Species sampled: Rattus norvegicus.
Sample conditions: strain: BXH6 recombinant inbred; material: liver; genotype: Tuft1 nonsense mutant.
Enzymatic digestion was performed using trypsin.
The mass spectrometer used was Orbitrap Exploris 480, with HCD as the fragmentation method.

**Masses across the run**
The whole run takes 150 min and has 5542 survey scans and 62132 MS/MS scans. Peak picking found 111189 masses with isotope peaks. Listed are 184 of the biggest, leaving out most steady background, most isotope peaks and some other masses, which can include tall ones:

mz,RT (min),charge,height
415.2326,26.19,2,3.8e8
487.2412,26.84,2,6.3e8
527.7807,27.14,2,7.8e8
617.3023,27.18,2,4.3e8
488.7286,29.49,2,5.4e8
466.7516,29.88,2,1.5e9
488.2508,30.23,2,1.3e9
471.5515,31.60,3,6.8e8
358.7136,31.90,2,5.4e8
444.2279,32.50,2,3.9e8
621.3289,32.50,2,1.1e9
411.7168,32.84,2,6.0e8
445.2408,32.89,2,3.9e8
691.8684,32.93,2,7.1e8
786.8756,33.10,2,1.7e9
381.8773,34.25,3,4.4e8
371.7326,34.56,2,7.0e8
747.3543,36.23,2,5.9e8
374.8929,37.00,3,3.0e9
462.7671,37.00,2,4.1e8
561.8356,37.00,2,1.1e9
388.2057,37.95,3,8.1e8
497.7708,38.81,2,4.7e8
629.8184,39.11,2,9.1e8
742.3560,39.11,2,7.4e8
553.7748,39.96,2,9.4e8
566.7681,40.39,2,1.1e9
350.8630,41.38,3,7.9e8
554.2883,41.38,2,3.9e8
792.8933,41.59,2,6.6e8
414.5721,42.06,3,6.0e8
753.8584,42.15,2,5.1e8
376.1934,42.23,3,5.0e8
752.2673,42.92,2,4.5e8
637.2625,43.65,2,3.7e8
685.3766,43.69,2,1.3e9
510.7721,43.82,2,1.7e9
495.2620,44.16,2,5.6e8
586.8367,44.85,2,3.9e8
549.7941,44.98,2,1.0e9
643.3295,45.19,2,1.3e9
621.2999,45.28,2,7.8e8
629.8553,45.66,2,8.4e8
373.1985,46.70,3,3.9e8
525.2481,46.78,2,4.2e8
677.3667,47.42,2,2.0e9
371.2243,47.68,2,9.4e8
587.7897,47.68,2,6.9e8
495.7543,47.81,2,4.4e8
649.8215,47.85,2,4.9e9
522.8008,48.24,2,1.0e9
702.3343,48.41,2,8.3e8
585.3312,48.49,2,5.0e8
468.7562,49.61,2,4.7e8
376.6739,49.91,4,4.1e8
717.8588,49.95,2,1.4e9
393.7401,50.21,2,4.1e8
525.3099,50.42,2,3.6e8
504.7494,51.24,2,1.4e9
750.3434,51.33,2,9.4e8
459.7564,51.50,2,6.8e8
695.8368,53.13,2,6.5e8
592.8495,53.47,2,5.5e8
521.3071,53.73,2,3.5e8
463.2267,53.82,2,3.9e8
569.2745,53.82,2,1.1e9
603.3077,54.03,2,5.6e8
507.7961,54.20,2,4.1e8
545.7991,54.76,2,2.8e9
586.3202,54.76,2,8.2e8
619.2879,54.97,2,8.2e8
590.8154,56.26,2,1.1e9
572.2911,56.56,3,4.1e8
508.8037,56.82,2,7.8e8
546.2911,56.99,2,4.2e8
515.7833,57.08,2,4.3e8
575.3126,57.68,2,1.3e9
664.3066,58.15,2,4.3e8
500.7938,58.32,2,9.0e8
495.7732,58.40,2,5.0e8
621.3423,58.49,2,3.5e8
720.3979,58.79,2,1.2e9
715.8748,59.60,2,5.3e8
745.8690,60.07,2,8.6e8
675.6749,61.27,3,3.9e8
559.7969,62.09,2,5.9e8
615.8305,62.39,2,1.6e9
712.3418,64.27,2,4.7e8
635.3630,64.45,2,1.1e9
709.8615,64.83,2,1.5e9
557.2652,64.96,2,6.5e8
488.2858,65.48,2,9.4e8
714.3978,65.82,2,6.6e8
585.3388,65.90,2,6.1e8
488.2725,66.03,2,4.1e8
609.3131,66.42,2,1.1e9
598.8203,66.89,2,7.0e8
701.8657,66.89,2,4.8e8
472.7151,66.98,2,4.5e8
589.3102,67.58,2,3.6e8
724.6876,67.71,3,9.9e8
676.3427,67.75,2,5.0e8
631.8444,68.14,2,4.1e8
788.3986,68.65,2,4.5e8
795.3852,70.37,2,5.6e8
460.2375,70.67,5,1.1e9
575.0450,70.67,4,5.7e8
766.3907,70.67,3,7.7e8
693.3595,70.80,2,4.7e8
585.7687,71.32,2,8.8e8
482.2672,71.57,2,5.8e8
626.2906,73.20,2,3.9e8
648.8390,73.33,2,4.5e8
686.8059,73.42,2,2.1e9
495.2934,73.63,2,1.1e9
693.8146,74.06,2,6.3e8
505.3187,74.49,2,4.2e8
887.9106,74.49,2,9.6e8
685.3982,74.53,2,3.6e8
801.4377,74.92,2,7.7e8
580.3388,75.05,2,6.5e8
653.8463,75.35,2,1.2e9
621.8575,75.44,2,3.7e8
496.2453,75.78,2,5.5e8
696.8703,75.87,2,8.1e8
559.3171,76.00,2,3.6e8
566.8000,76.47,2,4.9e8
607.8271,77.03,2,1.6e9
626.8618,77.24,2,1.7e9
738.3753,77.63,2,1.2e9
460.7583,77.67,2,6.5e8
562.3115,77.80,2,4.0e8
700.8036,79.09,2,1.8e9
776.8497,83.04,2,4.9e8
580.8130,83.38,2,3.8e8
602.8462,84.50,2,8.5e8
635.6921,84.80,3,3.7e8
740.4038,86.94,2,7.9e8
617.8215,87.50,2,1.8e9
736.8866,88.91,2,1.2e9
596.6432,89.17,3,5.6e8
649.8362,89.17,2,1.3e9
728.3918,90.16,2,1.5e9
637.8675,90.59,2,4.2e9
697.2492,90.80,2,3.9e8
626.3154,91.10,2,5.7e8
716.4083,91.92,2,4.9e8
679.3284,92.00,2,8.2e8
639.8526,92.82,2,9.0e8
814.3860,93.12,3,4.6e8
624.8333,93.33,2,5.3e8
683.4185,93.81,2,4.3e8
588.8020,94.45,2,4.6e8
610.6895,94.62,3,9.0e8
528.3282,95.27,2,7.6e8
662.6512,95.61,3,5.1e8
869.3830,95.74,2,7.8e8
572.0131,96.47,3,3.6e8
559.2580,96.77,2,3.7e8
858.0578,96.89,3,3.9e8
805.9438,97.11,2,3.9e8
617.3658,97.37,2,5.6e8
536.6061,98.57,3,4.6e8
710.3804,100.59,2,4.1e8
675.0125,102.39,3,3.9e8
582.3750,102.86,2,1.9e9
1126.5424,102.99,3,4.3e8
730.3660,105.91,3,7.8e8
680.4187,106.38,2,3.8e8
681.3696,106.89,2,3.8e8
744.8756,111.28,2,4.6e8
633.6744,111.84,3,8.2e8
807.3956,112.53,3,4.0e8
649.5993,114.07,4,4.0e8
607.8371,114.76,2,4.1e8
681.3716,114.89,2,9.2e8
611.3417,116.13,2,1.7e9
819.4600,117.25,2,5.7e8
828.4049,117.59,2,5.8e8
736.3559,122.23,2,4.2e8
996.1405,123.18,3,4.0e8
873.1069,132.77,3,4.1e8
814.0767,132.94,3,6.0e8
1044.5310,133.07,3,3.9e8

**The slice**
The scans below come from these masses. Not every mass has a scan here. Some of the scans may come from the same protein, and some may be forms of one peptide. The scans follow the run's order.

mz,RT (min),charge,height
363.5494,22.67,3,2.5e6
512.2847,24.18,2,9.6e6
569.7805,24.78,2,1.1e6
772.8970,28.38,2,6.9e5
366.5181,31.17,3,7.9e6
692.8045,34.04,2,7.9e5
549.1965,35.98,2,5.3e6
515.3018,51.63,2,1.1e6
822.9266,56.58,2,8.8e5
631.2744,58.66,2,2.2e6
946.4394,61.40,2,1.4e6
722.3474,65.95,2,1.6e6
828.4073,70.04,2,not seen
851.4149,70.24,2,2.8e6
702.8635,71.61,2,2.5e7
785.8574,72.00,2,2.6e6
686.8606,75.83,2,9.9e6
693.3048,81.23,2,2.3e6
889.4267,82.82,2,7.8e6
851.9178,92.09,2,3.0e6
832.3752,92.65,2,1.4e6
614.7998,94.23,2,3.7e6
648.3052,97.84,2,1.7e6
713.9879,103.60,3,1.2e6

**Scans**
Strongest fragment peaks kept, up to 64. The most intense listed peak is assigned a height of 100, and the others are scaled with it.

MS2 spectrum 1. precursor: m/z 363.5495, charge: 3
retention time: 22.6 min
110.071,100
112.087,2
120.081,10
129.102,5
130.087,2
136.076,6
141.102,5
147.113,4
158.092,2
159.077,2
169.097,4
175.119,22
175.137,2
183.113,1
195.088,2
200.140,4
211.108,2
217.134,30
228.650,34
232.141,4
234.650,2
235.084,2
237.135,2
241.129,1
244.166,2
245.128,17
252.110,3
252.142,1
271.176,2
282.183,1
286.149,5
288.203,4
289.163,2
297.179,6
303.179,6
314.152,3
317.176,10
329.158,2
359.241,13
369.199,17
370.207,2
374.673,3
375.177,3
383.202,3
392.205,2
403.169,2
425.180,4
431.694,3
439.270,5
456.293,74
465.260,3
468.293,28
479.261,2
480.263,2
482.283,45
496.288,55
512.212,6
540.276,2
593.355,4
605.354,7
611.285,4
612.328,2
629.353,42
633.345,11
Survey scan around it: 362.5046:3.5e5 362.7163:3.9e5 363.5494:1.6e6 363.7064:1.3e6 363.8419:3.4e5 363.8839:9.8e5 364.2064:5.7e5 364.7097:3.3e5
Candidate sequences:
1) REPIHPALR - 0.99
Source protein: Single Ig IL-1-related receptor (Sigirr, Q4V892)
Fragment annotation: 175.119 = y1 +R, 288.203 = y2 +L, 359.241 = y3 +A, 456.293 = y4 +P, 228.650 = y4^2, 593.355 = y5 +H, 297.179 = y5^2, 286.149 = b2 +RE, 383.202 = b3 +P, 496.288 = b4 +I, 633.345 = b5 +H, 317.176 = b5^2, 158.092 = y1-NH3, 271.176 = y2-NH3, 439.270 = y4-NH3, 479.261 = b4-NH3, 468.293 = a4, 605.354 = a5, 141.102 = internal PA-CO, 169.097 = internal PA, 282.183 = internal PAL, 110.071 = H immonium, 112.087 = R-NH3 immonium

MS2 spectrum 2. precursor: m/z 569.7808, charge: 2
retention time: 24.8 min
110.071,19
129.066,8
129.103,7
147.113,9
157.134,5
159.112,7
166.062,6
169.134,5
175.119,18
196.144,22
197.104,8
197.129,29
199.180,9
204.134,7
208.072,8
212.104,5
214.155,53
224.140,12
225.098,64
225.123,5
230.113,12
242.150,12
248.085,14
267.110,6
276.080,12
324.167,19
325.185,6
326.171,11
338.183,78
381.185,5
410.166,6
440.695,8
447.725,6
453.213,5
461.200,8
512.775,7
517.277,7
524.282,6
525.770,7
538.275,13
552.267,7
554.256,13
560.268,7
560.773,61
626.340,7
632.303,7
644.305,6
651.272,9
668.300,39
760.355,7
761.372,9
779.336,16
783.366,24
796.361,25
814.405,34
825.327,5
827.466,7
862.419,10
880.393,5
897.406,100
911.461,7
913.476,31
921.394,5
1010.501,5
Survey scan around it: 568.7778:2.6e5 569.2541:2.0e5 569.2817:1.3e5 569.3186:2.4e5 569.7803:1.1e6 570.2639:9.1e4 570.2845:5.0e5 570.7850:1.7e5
Candidate sequences:
1) QITQNTDYR - 0.99
Source protein: Golgi apparatus protein 1 (Glg1, Q62638)
Fragment annotation: 175.119 = y1 +R, 338.183 = y2 +Y, 453.213 = y3 +D, 554.256 = y4 +T, 668.300 = y5 +N, 796.361 = y6 +Q, 897.406 = y7 +T, 242.150 = b2 +QI, 651.272 = y5-NH3, 779.336 = y6-NH3, 440.695 = y7-NH3^2, 224.140 = b2-H2O, 225.123 = b2-NH3, 325.185 = b3-H2O, 326.171 = b3-NH3, 783.366 = b7-H2O, 214.155 = a2, 560.773 = prec-H2O^2, 212.104 = internal TQ-H2O, 230.113 = internal TQ

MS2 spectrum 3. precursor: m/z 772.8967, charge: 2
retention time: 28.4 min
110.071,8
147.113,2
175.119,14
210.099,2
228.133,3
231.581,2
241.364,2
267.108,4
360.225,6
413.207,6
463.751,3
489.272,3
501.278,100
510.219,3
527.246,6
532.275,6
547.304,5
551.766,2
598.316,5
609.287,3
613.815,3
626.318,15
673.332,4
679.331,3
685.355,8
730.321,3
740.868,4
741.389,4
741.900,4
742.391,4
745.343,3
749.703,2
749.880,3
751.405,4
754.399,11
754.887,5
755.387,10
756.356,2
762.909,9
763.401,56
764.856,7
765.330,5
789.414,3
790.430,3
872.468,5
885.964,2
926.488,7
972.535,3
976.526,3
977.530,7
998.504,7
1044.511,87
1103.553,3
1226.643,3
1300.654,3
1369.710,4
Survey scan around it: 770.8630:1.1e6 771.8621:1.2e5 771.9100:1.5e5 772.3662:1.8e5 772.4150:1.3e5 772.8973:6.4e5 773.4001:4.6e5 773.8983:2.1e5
Candidate sequences:
1) VQYRPVEGDPQTR - 0.90
Source protein: Single Ig IL-1-related receptor (Sigirr, Q4V892)
Fragment annotation: 175.119 = y1 +R, 501.278 = y4 +PQT, 673.332 = y6 +GD, 998.504 = y9 +PVE, 228.133 = b2 +VQ, 547.304 = b4 +YR, 872.468 = b7 +PVE, 1044.511 = b9 +GD, 1300.654 = y11-NH3, 626.318 = b11-H2O^2

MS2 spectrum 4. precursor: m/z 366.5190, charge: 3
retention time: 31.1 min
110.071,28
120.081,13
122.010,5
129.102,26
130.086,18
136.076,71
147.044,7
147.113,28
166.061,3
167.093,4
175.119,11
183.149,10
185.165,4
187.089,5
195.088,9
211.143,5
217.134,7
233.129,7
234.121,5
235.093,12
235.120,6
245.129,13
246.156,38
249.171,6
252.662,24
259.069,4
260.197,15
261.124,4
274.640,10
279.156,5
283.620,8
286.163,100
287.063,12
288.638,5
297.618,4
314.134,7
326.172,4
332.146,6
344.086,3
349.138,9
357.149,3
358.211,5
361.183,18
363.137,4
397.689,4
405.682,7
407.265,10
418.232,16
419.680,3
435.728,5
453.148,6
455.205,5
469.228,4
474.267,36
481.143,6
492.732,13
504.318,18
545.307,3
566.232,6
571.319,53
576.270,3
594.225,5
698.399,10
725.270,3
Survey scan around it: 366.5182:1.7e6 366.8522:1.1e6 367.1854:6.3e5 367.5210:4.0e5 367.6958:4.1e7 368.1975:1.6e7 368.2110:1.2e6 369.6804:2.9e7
Candidate sequences:
1) LC[+45.9877]HGHPFLK - 0.99
Source protein: Acetyl-coenzyme A thioesterase (Acot12, Q99NB7)
Fragment annotation: 147.113 = y1 +K, 260.197 = y2 +L, 407.265 = y3 +F, 504.318 = y4 +P, 252.662 = y4^2, 698.399 = y6 +GH, 418.232 = y7^2 +H, 279.156 = y7^3, 492.732 = y8^2 +C[+45.9877], 594.225 = b5, 297.618 = b5^2, 419.680 = b7^2 +PF, 129.102 = y1-H2O, 130.086 = y1-NH3, 235.093 = a2, 566.232 = a5, 332.146 = internal HGH, 344.086 = internal C[+45.9877]HG, 358.211 = internal PFL, 481.143 = internal C[+45.9877]HGH, 110.071 = H immonium, 120.081 = F immonium

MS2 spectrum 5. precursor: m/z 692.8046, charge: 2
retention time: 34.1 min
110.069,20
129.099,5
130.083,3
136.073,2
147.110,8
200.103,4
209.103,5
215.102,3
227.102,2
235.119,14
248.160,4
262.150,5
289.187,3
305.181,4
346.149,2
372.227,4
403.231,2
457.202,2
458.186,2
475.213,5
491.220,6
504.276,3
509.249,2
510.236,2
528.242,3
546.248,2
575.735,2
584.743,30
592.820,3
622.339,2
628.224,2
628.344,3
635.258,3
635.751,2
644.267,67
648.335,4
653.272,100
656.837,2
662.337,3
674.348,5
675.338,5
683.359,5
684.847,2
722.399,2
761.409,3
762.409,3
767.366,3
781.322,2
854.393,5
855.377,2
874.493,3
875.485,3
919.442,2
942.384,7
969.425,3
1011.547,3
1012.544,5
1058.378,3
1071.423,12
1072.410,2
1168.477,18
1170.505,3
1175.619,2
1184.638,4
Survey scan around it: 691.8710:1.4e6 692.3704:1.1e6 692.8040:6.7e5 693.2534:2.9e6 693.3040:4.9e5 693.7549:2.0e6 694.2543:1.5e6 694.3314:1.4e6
Candidate sequences:
1) VDSNDSLYGGDSR - 0.90
Source protein: VPS35 endosomal protein-sorting factor-like (Vps35l, Q5XI83)
Fragment annotation: 262.150 = y2 +SR, 491.220 = y5 +GGD, 767.366 = y7 +LY, 854.393 = y8 +S, 969.425 = y9 +D, 1170.505 = y11 +SN, 215.102 = b2 +VD, 136.073 = Y immonium
Likely also present: AQTAHIVLEDGTK, charge 2, m/z 691.86; its peaks: 200.103 = b2, 248.160 = y2, 305.181 = y3, 509.249 = b5, 662.337 = y6, 1011.547 = y9

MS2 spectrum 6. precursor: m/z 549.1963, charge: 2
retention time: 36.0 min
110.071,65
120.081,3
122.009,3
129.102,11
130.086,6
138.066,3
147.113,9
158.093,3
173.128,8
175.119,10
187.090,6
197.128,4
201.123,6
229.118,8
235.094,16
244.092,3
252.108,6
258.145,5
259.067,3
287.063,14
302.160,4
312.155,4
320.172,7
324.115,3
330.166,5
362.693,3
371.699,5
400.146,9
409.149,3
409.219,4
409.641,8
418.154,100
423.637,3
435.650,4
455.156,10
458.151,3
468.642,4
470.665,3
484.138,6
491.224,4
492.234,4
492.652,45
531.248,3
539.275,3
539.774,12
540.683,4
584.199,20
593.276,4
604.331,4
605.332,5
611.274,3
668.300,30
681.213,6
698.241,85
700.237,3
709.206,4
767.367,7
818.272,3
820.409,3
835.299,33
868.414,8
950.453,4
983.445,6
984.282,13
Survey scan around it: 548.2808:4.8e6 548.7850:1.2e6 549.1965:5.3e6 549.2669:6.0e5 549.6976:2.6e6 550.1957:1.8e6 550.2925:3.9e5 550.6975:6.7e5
Candidate sequences:
1) LC[+45.9877]HNEMC[+45.9877]R - 0.99
Source protein: Complement C3 (C3, P01026)
Fragment annotation: 175.119 = y1 +R, 324.115 = y2 +C[+45.9877], 455.156 = y3 +M, 584.199 = y4 +E, 698.241 = y5 +N, 835.299 = y6 +H, 418.154 = y6^2, 492.652 = y7^2 +C[+45.9877], 400.146 = b3 +LC[+45.9877]H, 158.093 = y1-NH3, 681.213 = y5-NH3, 818.272 = y6-NH3, 409.149 = y6-H2O^2, 409.641 = y6-NH3^2, 484.138 = y7-NH3^2, 235.094 = a2, 540.683 = prec-NH3^2, 244.092 = internal NE, 252.108 = internal HN, 259.067 = internal C[+45.9877]H-CO, 287.063 = internal C[+45.9877]H, 110.071 = H immonium

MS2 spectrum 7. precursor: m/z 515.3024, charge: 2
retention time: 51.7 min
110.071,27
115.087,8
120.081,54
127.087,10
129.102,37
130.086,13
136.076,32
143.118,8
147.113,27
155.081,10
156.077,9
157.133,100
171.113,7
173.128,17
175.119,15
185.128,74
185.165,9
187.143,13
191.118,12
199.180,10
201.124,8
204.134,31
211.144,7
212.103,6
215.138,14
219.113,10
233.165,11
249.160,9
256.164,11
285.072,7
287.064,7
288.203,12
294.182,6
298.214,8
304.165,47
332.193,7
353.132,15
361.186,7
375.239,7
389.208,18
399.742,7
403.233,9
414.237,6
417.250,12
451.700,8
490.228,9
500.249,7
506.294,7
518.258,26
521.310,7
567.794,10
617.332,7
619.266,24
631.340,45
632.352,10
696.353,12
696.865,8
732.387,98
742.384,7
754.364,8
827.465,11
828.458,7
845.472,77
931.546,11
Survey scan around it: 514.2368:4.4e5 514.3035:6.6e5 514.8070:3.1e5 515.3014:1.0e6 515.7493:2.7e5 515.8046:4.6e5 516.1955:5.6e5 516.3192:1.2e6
Candidate sequences:
1) ALLTLEGGQK - 0.99
Source protein: FAM20 C-terminal domain-containing protein (Fam20b, A6ID16)
Fragment annotation: 147.113 = y1 +K, 332.193 = y3 +GQ, 518.258 = y5 +EG, 631.340 = y6 +L, 732.387 = y7 +T, 845.472 = y8 +L, 185.128 = b2 +AL, 298.214 = b3 +L, 129.102 = y1-H2O, 130.086 = y1-NH3, 500.249 = y5-H2O, 827.465 = y8-H2O, 414.237 = y8-H2O^2, 157.133 = a2, 506.294 = prec-H2O^2, 187.143 = internal LT-CO, 215.138 = internal LT

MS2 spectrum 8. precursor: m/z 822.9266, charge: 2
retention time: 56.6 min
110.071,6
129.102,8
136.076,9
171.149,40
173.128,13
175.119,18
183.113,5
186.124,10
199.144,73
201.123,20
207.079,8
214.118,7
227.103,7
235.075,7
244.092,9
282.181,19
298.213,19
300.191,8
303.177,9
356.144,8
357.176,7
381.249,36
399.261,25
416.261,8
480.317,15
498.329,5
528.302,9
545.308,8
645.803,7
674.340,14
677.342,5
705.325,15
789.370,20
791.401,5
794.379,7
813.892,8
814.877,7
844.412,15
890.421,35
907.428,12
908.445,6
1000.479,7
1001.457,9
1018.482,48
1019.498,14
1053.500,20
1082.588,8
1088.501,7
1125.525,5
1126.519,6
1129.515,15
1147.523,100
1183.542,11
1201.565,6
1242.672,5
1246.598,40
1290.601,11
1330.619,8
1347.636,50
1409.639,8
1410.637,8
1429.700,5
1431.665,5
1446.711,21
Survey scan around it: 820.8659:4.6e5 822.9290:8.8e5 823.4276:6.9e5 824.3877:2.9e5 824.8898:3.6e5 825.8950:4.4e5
Candidate sequences:
1) VVVTVEQTDEELQR - 0.99
Source protein: Serine palmitoyltransferase 1 (Sptlc1, D4A2H2)
Fragment annotation: 175.119 = y1 +R, 303.177 = y2 +Q, 416.261 = y3 +L, 545.308 = y4 +E, 674.340 = y5 +E, 789.370 = y6 +D, 890.421 = y7 +T, 1018.482 = y8 +Q, 1147.523 = y9 +E, 1246.598 = y10 +V, 1347.636 = y11 +T, 1446.711 = y12 +V, 199.144 = b2 +VV, 298.213 = b3 +V, 399.261 = b4 +T, 498.329 = b5 +V, 1000.479 = y8-H2O, 1001.457 = y8-NH3, 1129.515 = y9-H2O, 1330.619 = y11-NH3, 381.249 = b4-H2O, 480.317 = b5-H2O, 171.149 = a2, 173.128 = internal VT-CO, 183.113 = internal VT-H2O, 201.123 = internal VT, 282.181 = internal VVT-H2O, 300.191 = internal VVT, 357.176 = internal VEQ

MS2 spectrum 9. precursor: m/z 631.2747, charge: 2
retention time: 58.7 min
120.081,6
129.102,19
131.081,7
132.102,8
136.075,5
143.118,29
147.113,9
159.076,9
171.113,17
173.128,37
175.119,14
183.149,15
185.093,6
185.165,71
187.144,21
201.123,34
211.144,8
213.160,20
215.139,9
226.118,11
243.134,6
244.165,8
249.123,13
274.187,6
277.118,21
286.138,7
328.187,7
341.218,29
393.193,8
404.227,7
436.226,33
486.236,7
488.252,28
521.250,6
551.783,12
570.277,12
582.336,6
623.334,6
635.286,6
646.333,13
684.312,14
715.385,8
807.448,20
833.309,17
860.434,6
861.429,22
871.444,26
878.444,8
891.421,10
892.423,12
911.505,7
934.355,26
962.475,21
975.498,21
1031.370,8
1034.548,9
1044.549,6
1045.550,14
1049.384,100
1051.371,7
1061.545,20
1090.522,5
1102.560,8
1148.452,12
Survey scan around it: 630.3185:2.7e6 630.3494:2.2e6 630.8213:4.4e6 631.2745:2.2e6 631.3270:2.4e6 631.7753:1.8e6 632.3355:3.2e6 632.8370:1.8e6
Candidate sequences:
1) LVDTC[+45.9877]YQSMR - 0.99
Source protein: 1-acyl-sn-glycerol-3-phosphate acyltransferase (Agpat2, A6JTG5)
Fragment annotation: 175.119 = y1 +R, 393.193 = y3 +SM, 521.250 = y4 +Q, 684.312 = y5 +Y, 833.309 = y6 +C[+45.9877], 934.355 = y7 +T, 1049.384 = y8 +D, 1148.452 = y9 +V, 213.160 = b2 +LV, 328.187 = b3 +D, 1031.370 = y8-H2O, 185.165 = a2, 136.075 = Y immonium

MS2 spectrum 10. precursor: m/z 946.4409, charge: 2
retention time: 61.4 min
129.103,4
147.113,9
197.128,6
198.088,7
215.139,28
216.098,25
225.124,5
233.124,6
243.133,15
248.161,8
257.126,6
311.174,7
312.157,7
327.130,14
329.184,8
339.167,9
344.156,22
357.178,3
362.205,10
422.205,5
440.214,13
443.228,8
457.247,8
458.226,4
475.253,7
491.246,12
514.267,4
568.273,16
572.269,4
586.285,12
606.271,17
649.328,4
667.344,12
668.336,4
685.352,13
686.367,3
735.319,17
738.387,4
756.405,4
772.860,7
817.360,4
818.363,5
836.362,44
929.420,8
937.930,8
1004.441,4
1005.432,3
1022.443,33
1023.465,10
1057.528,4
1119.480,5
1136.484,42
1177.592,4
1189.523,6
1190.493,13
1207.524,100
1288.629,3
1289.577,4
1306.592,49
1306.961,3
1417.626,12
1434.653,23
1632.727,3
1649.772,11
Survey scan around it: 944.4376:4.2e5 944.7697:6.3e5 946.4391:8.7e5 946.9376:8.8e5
Candidate sequences:
1) EISQQVANWTEDENTK - 0.99
Source protein: Polyamine oxidase (Paox, A0A8I6AEP5)
Fragment annotation: 147.113 = y1 +K, 248.161 = y2 +T, 362.205 = y3 +N, 491.246 = y4 +E, 606.271 = y5 +D, 735.319 = y6 +E, 836.362 = y7 +T, 1022.443 = y8 +W, 1136.484 = y9 +N, 1207.524 = y10 +A, 1306.592 = y11 +V, 1434.653 = y12 +Q, 243.133 = b2 +EI, 458.226 = b4 +SQ, 586.285 = b5 +Q, 685.352 = b6 +V, 129.103 = y1-H2O, 818.363 = y7-H2O, 1004.441 = y8-H2O, 1189.523 = y10-H2O, 1190.493 = y10-NH3, 1289.577 = y11-NH3, 1417.626 = y12-NH3, 772.860 = y13-H2O^2, 1632.727 = y14-NH3, 225.124 = b2-H2O, 312.157 = b3-H2O, 440.214 = b4-H2O, 568.273 = b5-H2O, 667.344 = b6-H2O, 738.387 = b7-H2O, 215.139 = a2, 937.930 = prec-NH3^2, 198.088 = internal SQ-H2O, 216.098 = internal SQ, 257.126 = internal QQ, 311.174 = internal ISQ-H2O, 329.184 = internal ISQ, 344.156 = internal SQQ, 443.228 = internal SQQV

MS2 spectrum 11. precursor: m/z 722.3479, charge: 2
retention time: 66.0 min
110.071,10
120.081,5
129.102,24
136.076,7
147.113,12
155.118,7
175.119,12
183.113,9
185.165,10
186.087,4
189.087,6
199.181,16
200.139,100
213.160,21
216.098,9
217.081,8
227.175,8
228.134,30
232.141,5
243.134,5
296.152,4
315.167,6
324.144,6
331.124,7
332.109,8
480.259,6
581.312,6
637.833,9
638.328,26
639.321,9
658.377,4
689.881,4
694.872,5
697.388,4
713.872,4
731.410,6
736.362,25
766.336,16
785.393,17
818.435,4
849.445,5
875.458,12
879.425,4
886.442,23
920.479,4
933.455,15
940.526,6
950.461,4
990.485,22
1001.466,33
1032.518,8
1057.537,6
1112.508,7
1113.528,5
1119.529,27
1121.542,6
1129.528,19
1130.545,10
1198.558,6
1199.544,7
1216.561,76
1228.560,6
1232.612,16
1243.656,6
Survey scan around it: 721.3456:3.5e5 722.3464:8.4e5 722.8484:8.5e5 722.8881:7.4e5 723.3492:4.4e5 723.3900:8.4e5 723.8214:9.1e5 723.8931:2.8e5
Candidate sequences:
1) NISQDTFGTTFGR - 0.99
Source protein: Ribosome production factor 2 homolog (Rpf2, A0A8I5ZMX0)
Fragment annotation: 175.119 = y1 +R, 232.141 = y2 +G, 480.259 = y4 +TF, 581.312 = y5 +T, 638.328 = y6 +G, 785.393 = y7 +F, 886.442 = y8 +T, 1001.466 = y9 +D, 1129.528 = y10 +Q, 1216.561 = y11 +S, 228.134 = b2 +NI, 315.167 = b3 +S, 1112.508 = y10-NH3, 1198.558 = y11-H2O, 1199.544 = y11-NH3, 200.139 = a2, 189.087 = internal DT-CO, 216.098 = internal SQ, 217.081 = internal DT, 331.124 = internal SQD, 120.081 = F immonium
Likely also present: VLIEDGSGEAVLSR, charge 2, m/z 722.89; its peaks: 213.160 = b2, 731.410 = y7, 818.435 = y8, 875.458 = y9, 990.485 = y10, 1119.529 = y11, 1232.612 = y12

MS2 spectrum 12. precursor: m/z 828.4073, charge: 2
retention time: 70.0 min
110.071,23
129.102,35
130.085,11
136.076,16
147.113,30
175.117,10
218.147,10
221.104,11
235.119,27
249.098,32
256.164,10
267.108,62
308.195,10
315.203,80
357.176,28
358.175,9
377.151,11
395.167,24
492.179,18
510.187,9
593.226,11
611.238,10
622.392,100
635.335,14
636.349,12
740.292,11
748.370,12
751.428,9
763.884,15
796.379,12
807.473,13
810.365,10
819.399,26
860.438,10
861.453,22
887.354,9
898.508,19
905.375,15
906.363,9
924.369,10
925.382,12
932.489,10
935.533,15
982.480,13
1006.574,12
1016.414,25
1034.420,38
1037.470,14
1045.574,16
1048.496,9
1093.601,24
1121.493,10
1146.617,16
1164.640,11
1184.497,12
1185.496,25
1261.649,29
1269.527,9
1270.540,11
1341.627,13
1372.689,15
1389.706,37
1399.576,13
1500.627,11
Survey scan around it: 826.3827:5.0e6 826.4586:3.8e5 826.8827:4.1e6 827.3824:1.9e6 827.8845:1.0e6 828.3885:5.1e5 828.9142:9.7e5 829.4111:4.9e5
Candidate sequences:
1) EHQDTFFEPPLPAK - 0.99
Source protein: Polyamine oxidase (Paox, A0A8I6AEP5)
Fragment annotation: 147.113 = y1 +K, 218.147 = y2 +A, 315.203 = y3 +P, 622.392 = y6 +PPL, 751.428 = y7 +E, 898.508 = y8 +F, 1045.574 = y9 +F, 1146.617 = y10 +T, 1261.649 = y11 +D, 1389.706 = y12 +Q, 763.884 = y13^2 +H, 267.108 = b2 +EH, 395.167 = b3 +Q, 510.187 = b4 +D, 611.238 = b5 +T, 905.375 = b7 +FF, 1034.420 = b8 +E, 1341.627 = b11 +PPL, 129.102 = y1-H2O, 130.085 = y1-NH3, 1372.689 = y12-NH3, 249.098 = b2-H2O, 377.151 = b3-H2O, 492.179 = b4-H2O, 593.226 = b5-H2O, 740.292 = b6-H2O, 887.354 = b7-H2O, 1016.414 = b8-H2O, 819.399 = prec-H2O^2, 308.195 = internal PPL, 110.071 = H immonium

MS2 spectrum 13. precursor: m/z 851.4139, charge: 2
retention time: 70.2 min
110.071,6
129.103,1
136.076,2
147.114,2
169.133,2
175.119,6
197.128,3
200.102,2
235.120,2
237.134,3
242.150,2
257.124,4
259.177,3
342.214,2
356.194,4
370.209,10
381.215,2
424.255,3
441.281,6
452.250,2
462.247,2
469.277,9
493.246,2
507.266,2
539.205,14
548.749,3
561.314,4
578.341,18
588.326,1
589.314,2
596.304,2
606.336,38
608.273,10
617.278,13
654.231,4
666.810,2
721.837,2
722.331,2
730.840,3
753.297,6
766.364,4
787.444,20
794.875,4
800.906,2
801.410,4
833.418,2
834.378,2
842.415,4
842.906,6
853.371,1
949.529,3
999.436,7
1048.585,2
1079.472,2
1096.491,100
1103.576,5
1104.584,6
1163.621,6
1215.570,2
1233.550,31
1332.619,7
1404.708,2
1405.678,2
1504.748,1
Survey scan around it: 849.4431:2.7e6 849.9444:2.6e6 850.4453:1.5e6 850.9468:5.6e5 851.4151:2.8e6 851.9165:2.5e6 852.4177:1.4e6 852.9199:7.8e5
Candidate sequences:
1) LGAQVHPFVVDC[+45.9877]SQR - 0.99
Source protein: Estradiol 17-beta-dehydrogenase 11 (Hsd17b11, Q6AYS8)
Fragment annotation: 175.119 = y1 +R, 539.205 = y4 +C[+45.9877]SQ, 654.231 = y5 +D, 753.297 = y6 +V, 999.436 = y8 +FV, 1096.491 = y9 +P, 548.749 = y9^2, 1233.550 = y10 +H, 617.278 = y10^2, 1332.619 = y11 +V, 666.810 = y11^2, 730.840 = y12^2 +Q, 766.364 = y13^2 +A, 794.875 = y14^2 +G, 242.150 = b3 +LGA, 370.209 = b4 +Q, 469.277 = b5 +V, 606.336 = b6 +H, 949.529 = b9 +PFV, 1048.585 = b10 +V, 1163.621 = b11 +D, 1079.472 = y9-NH3, 608.273 = y10-H2O^2, 721.837 = y12-H2O^2, 722.331 = y12-NH3^2, 452.250 = b5-NH3, 588.326 = b6-H2O, 589.314 = b6-NH3, 342.214 = a4, 441.281 = a5, 578.341 = a6, 842.415 = prec-H2O^2, 842.906 = prec-NH3^2, 200.102 = internal AQ, 235.120 = internal HP, 237.134 = internal VH, 257.124 = internal GAQ, 356.194 = internal GAQV, 462.247 = internal QVHP, 110.071 = H immonium

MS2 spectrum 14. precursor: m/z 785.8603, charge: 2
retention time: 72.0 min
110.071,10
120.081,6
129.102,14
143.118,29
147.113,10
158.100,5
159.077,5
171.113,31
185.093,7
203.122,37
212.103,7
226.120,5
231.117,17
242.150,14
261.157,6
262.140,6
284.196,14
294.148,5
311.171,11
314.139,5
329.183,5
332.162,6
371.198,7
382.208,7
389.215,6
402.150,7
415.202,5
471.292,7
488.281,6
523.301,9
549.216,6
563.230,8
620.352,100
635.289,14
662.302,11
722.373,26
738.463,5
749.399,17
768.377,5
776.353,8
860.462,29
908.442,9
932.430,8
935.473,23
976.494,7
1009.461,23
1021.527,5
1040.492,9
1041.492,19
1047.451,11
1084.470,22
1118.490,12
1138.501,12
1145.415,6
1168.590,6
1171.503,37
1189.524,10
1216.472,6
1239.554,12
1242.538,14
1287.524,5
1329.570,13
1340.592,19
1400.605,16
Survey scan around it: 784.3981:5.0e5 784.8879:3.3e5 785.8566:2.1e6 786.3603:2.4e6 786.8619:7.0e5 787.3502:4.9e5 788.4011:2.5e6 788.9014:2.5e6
Candidate sequences:
1) AVASASC[+45.9877]WEPPGPPR - 0.99
Source protein: Ethanolamine kinase 2 (Etnk2, D3ZRW8)
Fragment annotation: 523.301 = y5, 620.352 = y6 +P, 749.399 = y7 +E, 935.473 = y8 +W, 1084.470 = y9 +C[+45.9877], 1171.503 = y10 +S, 1242.538 = y11 +A, 1329.570 = y12 +S, 1400.605 = y13 +A, 171.113 = b2 +AV, 242.150 = b3 +A, 329.183 = b4 +S, 311.171 = b4-H2O, 382.208 = b5-H2O, 143.118 = a2, 159.077 = internal AS

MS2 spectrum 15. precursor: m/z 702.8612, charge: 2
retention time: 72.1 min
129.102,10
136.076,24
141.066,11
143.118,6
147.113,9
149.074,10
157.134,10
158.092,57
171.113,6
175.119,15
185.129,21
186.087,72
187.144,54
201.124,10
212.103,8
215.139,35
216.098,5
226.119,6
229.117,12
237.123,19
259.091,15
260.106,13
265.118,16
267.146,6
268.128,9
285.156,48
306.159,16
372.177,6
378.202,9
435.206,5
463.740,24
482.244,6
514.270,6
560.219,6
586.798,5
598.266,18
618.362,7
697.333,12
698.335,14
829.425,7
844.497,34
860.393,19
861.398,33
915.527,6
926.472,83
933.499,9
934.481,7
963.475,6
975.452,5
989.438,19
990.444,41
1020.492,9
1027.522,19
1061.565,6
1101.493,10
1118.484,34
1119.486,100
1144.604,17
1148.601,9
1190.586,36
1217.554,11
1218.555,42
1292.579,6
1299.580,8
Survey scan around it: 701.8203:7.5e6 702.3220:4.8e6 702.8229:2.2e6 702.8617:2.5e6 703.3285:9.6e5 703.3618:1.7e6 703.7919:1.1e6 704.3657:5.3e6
Candidate sequences:
1) TIYTPGSTVFYR - 0.90
Source protein: Complement C3 (C3, P01026)
Fragment annotation: 175.119 = y1 +R, 829.425 = y7, 926.472 = y8 +P, 463.740 = y8^2, 1027.522 = y9 +T, 1190.586 = y10 +Y, 215.139 = b2 +TI, 378.202 = b3 +Y, 158.092 = y1-NH3, 187.144 = a2, 136.076 = Y immonium
Likely also present: NAVEEYVYEMR, charge 2, m/z 701.82; its peaks: 186.087 = b2, 285.156 = b3, 306.159 = y2, 598.266 = y4, 697.333 = y5, 860.393 = y6, 989.438 = y7, 1118.484 = y8, 1217.554 = y9

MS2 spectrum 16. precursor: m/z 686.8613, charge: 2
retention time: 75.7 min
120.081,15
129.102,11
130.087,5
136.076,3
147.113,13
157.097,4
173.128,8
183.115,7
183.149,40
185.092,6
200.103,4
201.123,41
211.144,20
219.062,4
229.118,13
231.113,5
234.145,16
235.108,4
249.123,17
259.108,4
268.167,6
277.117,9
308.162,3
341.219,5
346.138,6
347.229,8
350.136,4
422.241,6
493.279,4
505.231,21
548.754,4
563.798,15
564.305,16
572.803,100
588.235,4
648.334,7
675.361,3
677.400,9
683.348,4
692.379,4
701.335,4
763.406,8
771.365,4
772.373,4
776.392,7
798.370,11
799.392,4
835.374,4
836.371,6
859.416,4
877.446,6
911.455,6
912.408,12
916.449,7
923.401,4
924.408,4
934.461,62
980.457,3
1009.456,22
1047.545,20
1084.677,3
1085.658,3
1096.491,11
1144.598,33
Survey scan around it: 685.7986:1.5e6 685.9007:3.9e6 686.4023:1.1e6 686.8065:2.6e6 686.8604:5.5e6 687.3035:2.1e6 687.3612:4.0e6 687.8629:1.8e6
Candidate sequences:
1) EVPLGTQWDISK - 0.99
Source protein: Acetyl-coenzyme A thioesterase (Acot12, Q99NB7)
Fragment annotation: 147.113 = y1 +K, 234.145 = y2 +S, 347.229 = y3 +I, 648.334 = y5 +WD, 776.392 = y6 +Q, 877.446 = y7 +T, 934.461 = y8 +G, 1047.545 = y9 +L, 1144.598 = y10 +P, 572.803 = y10^2, 229.118 = b2 +EV, 911.455 = b8, 129.102 = y1-H2O, 130.087 = y1-NH3, 916.449 = y8-H2O, 563.798 = y10-H2O^2, 308.162 = b3-H2O, 1009.456 = b9-NH3, 201.123 = a2, 183.149 = internal PL-CO, 211.144 = internal PL, 268.167 = internal PLG, 683.348 = internal PLGTQW, 564.305 = y10-H2O^2 M+1
Likely also present: EFSPC[+45.9877]AQAAFQK, charge 2, m/z 686.81; its peaks: 277.117 = b2, 422.241 = y3, 493.279 = y4, 763.406 = y7, 912.408 = y8, 1096.491 = y10

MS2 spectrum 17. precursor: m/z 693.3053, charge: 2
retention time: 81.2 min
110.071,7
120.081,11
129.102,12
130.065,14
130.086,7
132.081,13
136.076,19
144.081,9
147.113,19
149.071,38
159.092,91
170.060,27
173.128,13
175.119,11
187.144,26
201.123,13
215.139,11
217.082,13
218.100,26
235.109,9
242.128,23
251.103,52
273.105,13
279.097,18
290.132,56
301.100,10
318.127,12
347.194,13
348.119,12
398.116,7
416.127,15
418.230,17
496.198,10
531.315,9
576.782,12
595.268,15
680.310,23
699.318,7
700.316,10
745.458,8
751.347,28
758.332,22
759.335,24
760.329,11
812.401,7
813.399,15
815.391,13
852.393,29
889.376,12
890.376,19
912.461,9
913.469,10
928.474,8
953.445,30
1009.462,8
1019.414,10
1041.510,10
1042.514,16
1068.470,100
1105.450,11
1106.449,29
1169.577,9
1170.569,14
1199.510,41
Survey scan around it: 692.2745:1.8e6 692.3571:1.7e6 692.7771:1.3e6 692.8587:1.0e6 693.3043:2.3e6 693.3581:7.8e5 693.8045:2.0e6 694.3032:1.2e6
Candidate sequences:
1) WMDTTAC[+45.9877]LAAEK - 0.90
Source protein: Acetyl-coenzyme A thioesterase (Acot12, Q99NB7)
Fragment annotation: 147.113 = y1 +K, 347.194 = y3 +AE, 418.230 = y4 +A, 531.315 = y5 +L, 680.310 = y6 +C[+45.9877], 751.347 = y7 +A, 852.393 = y8 +T, 953.445 = y9 +T, 1068.470 = y10 +D, 1199.510 = y11 +M, 318.127 = b2 +WM, 129.102 = y1-H2O, 130.086 = y1-NH3, 290.132 = a2, 159.092 = W immonium
Likely also present: DYSEMYVTC[+45.9877]AR, charge 2, m/z 692.27; its peaks: 175.119 = y1, 279.097 = b2, 496.198 = y4, 595.268 = y5, 758.332 = y6, 889.376 = y7, 1105.450 = y9

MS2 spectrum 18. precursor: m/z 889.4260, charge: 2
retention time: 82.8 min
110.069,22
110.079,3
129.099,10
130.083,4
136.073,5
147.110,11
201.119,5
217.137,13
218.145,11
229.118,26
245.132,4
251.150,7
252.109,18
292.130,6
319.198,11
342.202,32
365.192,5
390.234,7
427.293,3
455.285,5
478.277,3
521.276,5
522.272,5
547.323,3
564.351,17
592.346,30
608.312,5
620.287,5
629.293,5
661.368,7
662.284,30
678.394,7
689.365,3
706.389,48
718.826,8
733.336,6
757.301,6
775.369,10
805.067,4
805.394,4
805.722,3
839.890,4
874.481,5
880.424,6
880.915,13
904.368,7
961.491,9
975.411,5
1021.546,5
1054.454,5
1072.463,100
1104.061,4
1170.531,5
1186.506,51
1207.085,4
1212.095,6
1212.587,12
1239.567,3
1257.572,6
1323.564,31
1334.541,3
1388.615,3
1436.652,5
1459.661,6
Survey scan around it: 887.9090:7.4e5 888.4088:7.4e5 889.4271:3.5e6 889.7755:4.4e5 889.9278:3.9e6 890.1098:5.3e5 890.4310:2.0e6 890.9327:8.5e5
Candidate sequences:
1) VELLHNPAFC[+45.9877]SMATAK - 0.99
Source protein: Complement C3 (C3, P01026)
Fragment annotation: 319.198 = y3 +TAK, 390.234 = y4 +A, 521.276 = y5 +M, 608.312 = y6 +S, 757.301 = y7 +C[+45.9877], 904.368 = y8 +F, 975.411 = y9 +A, 1072.463 = y10 +P, 1186.506 = y11 +N, 1323.564 = y12 +H, 662.284 = y12^2, 1436.652 = y13 +L, 718.826 = y13^2, 775.369 = y14^2 +L, 839.890 = y15^2 +E, 229.118 = b2 +VE, 342.202 = b3 +L, 455.285 = b4 +L, 592.346 = b5 +H, 706.389 = b6 +N, 874.481 = b8 +PA, 1021.546 = b9 +F, 1170.531 = b10 +C[+45.9877], 1257.572 = b11 +S, 629.293 = b11^2, 1388.615 = b12 +M, 1459.661 = b13 +A, 1054.454 = y10-H2O, 689.365 = b6-NH3, 1239.567 = b11-H2O, 620.287 = b11-H2O^2, 427.293 = a4, 564.351 = a5, 678.394 = a6, 880.424 = prec-H2O^2, 880.915 = prec-NH3^2, 251.150 = internal LH, 252.109 = internal HN, 365.192 = internal LHN, 478.277 = internal LLHN, 110.069 = H immonium

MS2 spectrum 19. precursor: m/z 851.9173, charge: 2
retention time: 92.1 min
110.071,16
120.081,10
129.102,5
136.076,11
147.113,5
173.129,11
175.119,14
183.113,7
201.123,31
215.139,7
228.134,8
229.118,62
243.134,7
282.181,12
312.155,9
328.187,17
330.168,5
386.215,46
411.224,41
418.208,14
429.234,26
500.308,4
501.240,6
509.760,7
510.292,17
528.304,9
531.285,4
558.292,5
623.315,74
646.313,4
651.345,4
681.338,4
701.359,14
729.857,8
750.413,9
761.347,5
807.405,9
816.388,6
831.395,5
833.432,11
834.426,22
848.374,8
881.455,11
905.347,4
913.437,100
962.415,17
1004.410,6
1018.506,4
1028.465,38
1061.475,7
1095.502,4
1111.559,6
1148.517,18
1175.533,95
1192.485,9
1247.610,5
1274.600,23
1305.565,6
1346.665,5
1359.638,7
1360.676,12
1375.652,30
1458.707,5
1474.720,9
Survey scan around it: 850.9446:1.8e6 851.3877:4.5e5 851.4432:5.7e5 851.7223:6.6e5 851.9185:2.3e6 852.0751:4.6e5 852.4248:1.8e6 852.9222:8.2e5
Candidate sequences:
1) VEVTVFDPDSLDPNR - 0.99
Source protein: Endoplasmic reticulum-Golgi intermediate compartment protein (Ergic3, D3ZU83)
Fragment annotation: 175.119 = y1 +R, 386.215 = y3 +PN, 501.240 = y4 +D, 701.359 = y6 +SL, 816.388 = y7 +D, 913.437 = y8 +P, 1028.465 = y9 +D, 1175.533 = y10 +F, 1274.600 = y11 +V, 1375.652 = y12 +T, 1474.720 = y13 +V, 229.118 = b2 +VE, 328.187 = b3 +V, 429.234 = b4 +T, 528.304 = b5 +V, 411.224 = b4-H2O, 510.292 = b5-H2O, 201.123 = a2, 500.308 = a5, 312.155 = internal EVT-H2O, 330.168 = internal EVT, 120.081 = F immonium

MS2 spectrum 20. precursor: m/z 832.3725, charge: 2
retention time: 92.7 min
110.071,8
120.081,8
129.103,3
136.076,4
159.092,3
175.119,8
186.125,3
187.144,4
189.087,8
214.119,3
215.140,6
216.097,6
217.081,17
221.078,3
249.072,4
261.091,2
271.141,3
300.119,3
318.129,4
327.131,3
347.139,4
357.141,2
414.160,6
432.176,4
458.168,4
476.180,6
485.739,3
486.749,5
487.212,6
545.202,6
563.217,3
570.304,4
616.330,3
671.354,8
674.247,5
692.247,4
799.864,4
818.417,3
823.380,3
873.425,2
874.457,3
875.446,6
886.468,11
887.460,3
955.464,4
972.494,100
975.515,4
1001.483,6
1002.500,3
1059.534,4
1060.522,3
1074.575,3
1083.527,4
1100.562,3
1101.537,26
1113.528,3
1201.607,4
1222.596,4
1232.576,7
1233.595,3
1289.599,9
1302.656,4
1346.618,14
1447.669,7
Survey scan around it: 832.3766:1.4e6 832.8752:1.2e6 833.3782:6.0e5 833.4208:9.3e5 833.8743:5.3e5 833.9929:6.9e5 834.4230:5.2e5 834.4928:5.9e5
Candidate sequences:
1) SETGGMEPGFTFTFR - 0.99
Source protein: DnaJ heat shock protein family (Hsp40) member B2 (Dnajb2, A0A8I6A3U5)
Fragment annotation: 175.119 = y1 +R, 570.304 = y4 +FTF, 671.354 = y5 +T, 818.417 = y6 +F, 875.446 = y7 +G, 972.494 = y8 +P, 486.749 = y8^2, 1101.537 = y9 +E, 1232.576 = y10 +M, 1289.599 = y11 +G, 1346.618 = y12 +G, 1447.669 = y13 +T, 217.081 = b2 +SE, 318.129 = b3 +T, 432.176 = b5 +GG, 563.217 = b6 +M, 692.247 = b7 +E, 955.464 = y8-NH3, 1083.527 = y9-H2O, 300.119 = b3-H2O, 357.141 = b4-H2O, 414.160 = b5-H2O, 545.202 = b6-H2O, 674.247 = b7-H2O, 189.087 = a2, 823.380 = prec-H2O^2, 216.097 = internal TGG, 261.091 = internal ME, 347.139 = internal TGGM, 120.081 = F immonium

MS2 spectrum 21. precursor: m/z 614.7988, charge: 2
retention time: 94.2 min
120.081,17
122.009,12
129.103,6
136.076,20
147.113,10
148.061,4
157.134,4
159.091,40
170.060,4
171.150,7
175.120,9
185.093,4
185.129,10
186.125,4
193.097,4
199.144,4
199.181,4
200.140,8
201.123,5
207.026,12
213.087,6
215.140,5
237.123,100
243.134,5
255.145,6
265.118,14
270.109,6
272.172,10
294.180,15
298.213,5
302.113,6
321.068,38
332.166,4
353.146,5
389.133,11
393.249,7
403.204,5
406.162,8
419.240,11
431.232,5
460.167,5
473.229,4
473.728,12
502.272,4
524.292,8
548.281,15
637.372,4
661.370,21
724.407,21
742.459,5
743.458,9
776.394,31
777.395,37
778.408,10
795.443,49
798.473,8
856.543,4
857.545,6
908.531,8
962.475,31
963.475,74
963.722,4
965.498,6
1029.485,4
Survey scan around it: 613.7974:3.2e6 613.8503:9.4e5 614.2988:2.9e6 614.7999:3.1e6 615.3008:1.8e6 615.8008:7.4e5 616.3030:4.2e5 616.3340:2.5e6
Candidate sequences:
1) C[+45.9877]GNIASIMVFK - 0.99
Source protein: Serine/threonine-protein phosphatase 6 catalytic subunit (Ppp6c, Q64620)
Fragment annotation: 147.113 = y1 +K, 294.180 = y2 +F, 393.249 = y3 +V, 524.292 = y4 +M, 637.372 = y5 +I, 724.407 = y6 +S, 795.443 = y7 +A, 908.531 = y8 +I, 207.026 = b2 +C[+45.9877]G, 321.068 = b3 +N, 129.103 = y1-H2O, 778.408 = y7-NH3, 122.009 = a1, 332.166 = internal SIM, 431.232 = internal SIMV, 120.081 = F immonium

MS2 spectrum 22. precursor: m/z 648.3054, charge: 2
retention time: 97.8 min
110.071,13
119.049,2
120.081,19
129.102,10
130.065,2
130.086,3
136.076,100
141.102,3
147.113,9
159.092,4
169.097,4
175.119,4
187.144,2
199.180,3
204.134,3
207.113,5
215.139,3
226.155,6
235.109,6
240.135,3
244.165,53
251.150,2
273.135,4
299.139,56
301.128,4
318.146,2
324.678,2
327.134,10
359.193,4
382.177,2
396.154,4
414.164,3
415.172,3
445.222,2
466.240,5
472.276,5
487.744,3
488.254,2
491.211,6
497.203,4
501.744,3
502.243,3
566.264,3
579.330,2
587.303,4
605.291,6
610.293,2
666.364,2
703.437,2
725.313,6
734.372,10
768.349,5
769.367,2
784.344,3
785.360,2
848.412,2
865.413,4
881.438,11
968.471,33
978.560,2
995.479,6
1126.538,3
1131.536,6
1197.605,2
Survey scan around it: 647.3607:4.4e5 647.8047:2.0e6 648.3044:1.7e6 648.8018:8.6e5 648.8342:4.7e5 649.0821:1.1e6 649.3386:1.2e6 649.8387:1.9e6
Candidate sequences:
1) YYSFFDLDPK isolated at M+1 - 0.90
Source protein: FERM domain containing kindlin 3 (Fermt3, B2GVB9)
Fragment annotation: 147.113 = y1 +K, 244.165 = y2 +P, 359.193 = y3 +D, 472.276 = y4 +L, 587.303 = y5 +D, 734.372 = y6 +F, 881.438 = y7 +F, 968.471 = y8 +S, 1131.536 = y9 +Y, 327.134 = b2 +YY, 414.164 = b3 +S, 129.102 = y1-H2O, 130.086 = y1-NH3, 226.155 = y2-H2O, 396.154 = b3-H2O, 299.139 = a2, 207.113 = internal SF-CO, 235.109 = internal SF, 382.177 = internal SFF, 491.211 = internal FDLD, 497.203 = internal SFFD, 120.081 = F immonium, 136.076 = Y immonium
Likely also present: NWNLYPAC[+45.9877]LR, charge 2, m/z 648.30; its peaks: 175.119 = y1, 301.128 = b2, 415.172 = b3, 605.291 = y5, 768.349 = y6, 995.479 = y8

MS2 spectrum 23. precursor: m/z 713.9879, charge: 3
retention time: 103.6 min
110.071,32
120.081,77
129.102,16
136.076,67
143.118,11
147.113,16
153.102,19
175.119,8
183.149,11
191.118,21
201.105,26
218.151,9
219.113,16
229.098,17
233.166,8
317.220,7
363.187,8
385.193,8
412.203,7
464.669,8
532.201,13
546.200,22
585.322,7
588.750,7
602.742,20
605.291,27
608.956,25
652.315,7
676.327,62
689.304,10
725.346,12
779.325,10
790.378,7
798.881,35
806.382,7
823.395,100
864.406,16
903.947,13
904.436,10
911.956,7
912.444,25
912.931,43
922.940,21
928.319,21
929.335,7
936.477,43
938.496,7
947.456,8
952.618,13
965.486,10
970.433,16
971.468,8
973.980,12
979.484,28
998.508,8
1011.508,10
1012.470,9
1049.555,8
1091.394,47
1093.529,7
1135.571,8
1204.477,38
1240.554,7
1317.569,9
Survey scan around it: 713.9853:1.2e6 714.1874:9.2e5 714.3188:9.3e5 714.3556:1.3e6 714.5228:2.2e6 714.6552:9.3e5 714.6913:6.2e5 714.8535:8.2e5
Candidate sequences:
1) DPNDHTVC[+45.9877]YLLFANQSEK - 0.99
Source protein: NADH-cytochrome b5 reductase 3 (Cyb5r3, P20070)
Fragment annotation: 147.113 = y1 +K, 363.187 = y3 +SE, 605.291 = y5 +NQ, 676.327 = y6 +A, 823.395 = y7 +F, 412.203 = y7^2, 936.477 = y8 +L, 1049.555 = y9 +L, 779.325 = b7, 928.319 = b8 +C[+45.9877], 464.669 = b8^2, 1091.394 = b9 +Y, 546.200 = b9^2, 1204.477 = b10 +L, 602.742 = b10^2, 1317.569 = b11 +L, 129.102 = y1-H2O, 191.118 = internal FA-CO, 219.113 = internal FA, 110.071 = H immonium, 120.081 = F immonium, 136.076 = Y immonium

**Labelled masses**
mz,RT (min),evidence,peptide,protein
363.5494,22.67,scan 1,REPIHPALR,Sigirr
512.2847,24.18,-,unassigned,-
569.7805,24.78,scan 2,QITQNTDYR,Glg1
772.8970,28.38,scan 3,VQYRPVEGDPQTR,Sigirr
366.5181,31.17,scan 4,LC[+45.9877]HGHPFLK,Acot12
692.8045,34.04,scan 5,VDSNDSLYGGDSR,Vps35l
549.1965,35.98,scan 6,LC[+45.9877]HNEMC[+45.9877]R,C3
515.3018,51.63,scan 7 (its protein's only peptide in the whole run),ALLTLEGGQK,Fam20b (rests on one peptide)
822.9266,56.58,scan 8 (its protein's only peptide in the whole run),VVVTVEQTDEELQR,Sptlc1 (rests on one peptide)
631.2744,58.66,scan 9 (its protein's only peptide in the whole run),LVDTC[+45.9877]YQSMR,Agpat2 (rests on one peptide)
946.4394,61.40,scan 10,EISQQVANWTEDENTK,Paox
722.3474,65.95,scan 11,NISQDTFGTTFGR,Rpf2
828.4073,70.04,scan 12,EHQDTFFEPPLPAK,Paox
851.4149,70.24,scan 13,LGAQVHPFVVDC[+45.9877]SQR,Hsd17b11
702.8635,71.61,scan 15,TIYTPGSTVFYR,C3
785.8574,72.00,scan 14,AVASASC[+45.9877]WEPPGPPR,Etnk2
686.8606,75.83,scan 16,EVPLGTQWDISK,Acot12
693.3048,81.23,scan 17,WMDTTAC[+45.9877]LAAEK,Acot12
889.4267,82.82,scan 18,VELLHNPAFC[+45.9877]SMATAK,C3
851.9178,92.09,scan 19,VEVTVFDPDSLDPNR,Ergic3
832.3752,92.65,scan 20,SETGGMEPGFTFTFR,Dnajb2
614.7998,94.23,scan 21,C[+45.9877]GNIASIMVFK,Ppp6c
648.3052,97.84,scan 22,YYSFFDLDPK isolated at M+1,Fermt3
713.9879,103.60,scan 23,DPNDHTVC[+45.9877]YLLFANQSEK,Cyb5r3

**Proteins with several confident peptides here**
- Scans 1 and 3: 2 peptides of Single Ig IL-1-related receptor (Sigirr, Q4V892). These scans cover residues 265-273 and 310-322 of its 409 residues.
- Scans 4, 16 and 17: 3 peptides of Acetyl-coenzyme A thioesterase (Acot12, Q99NB7). These scans cover residues 35-46, 221-229 and 337-348 of its 556 residues.
- Scans 6, 15 and 18: 3 peptides of Complement C3 (C3, P01026). These scans cover residues 137-148, 864-879 and 1505-1512 of its 1663 residues.
- Scans 10 and 12: 2 peptides of Polyamine oxidase (Paox, A0A8I6AEP5). These scans cover residues 215-230 and 347-360 of its 564 residues.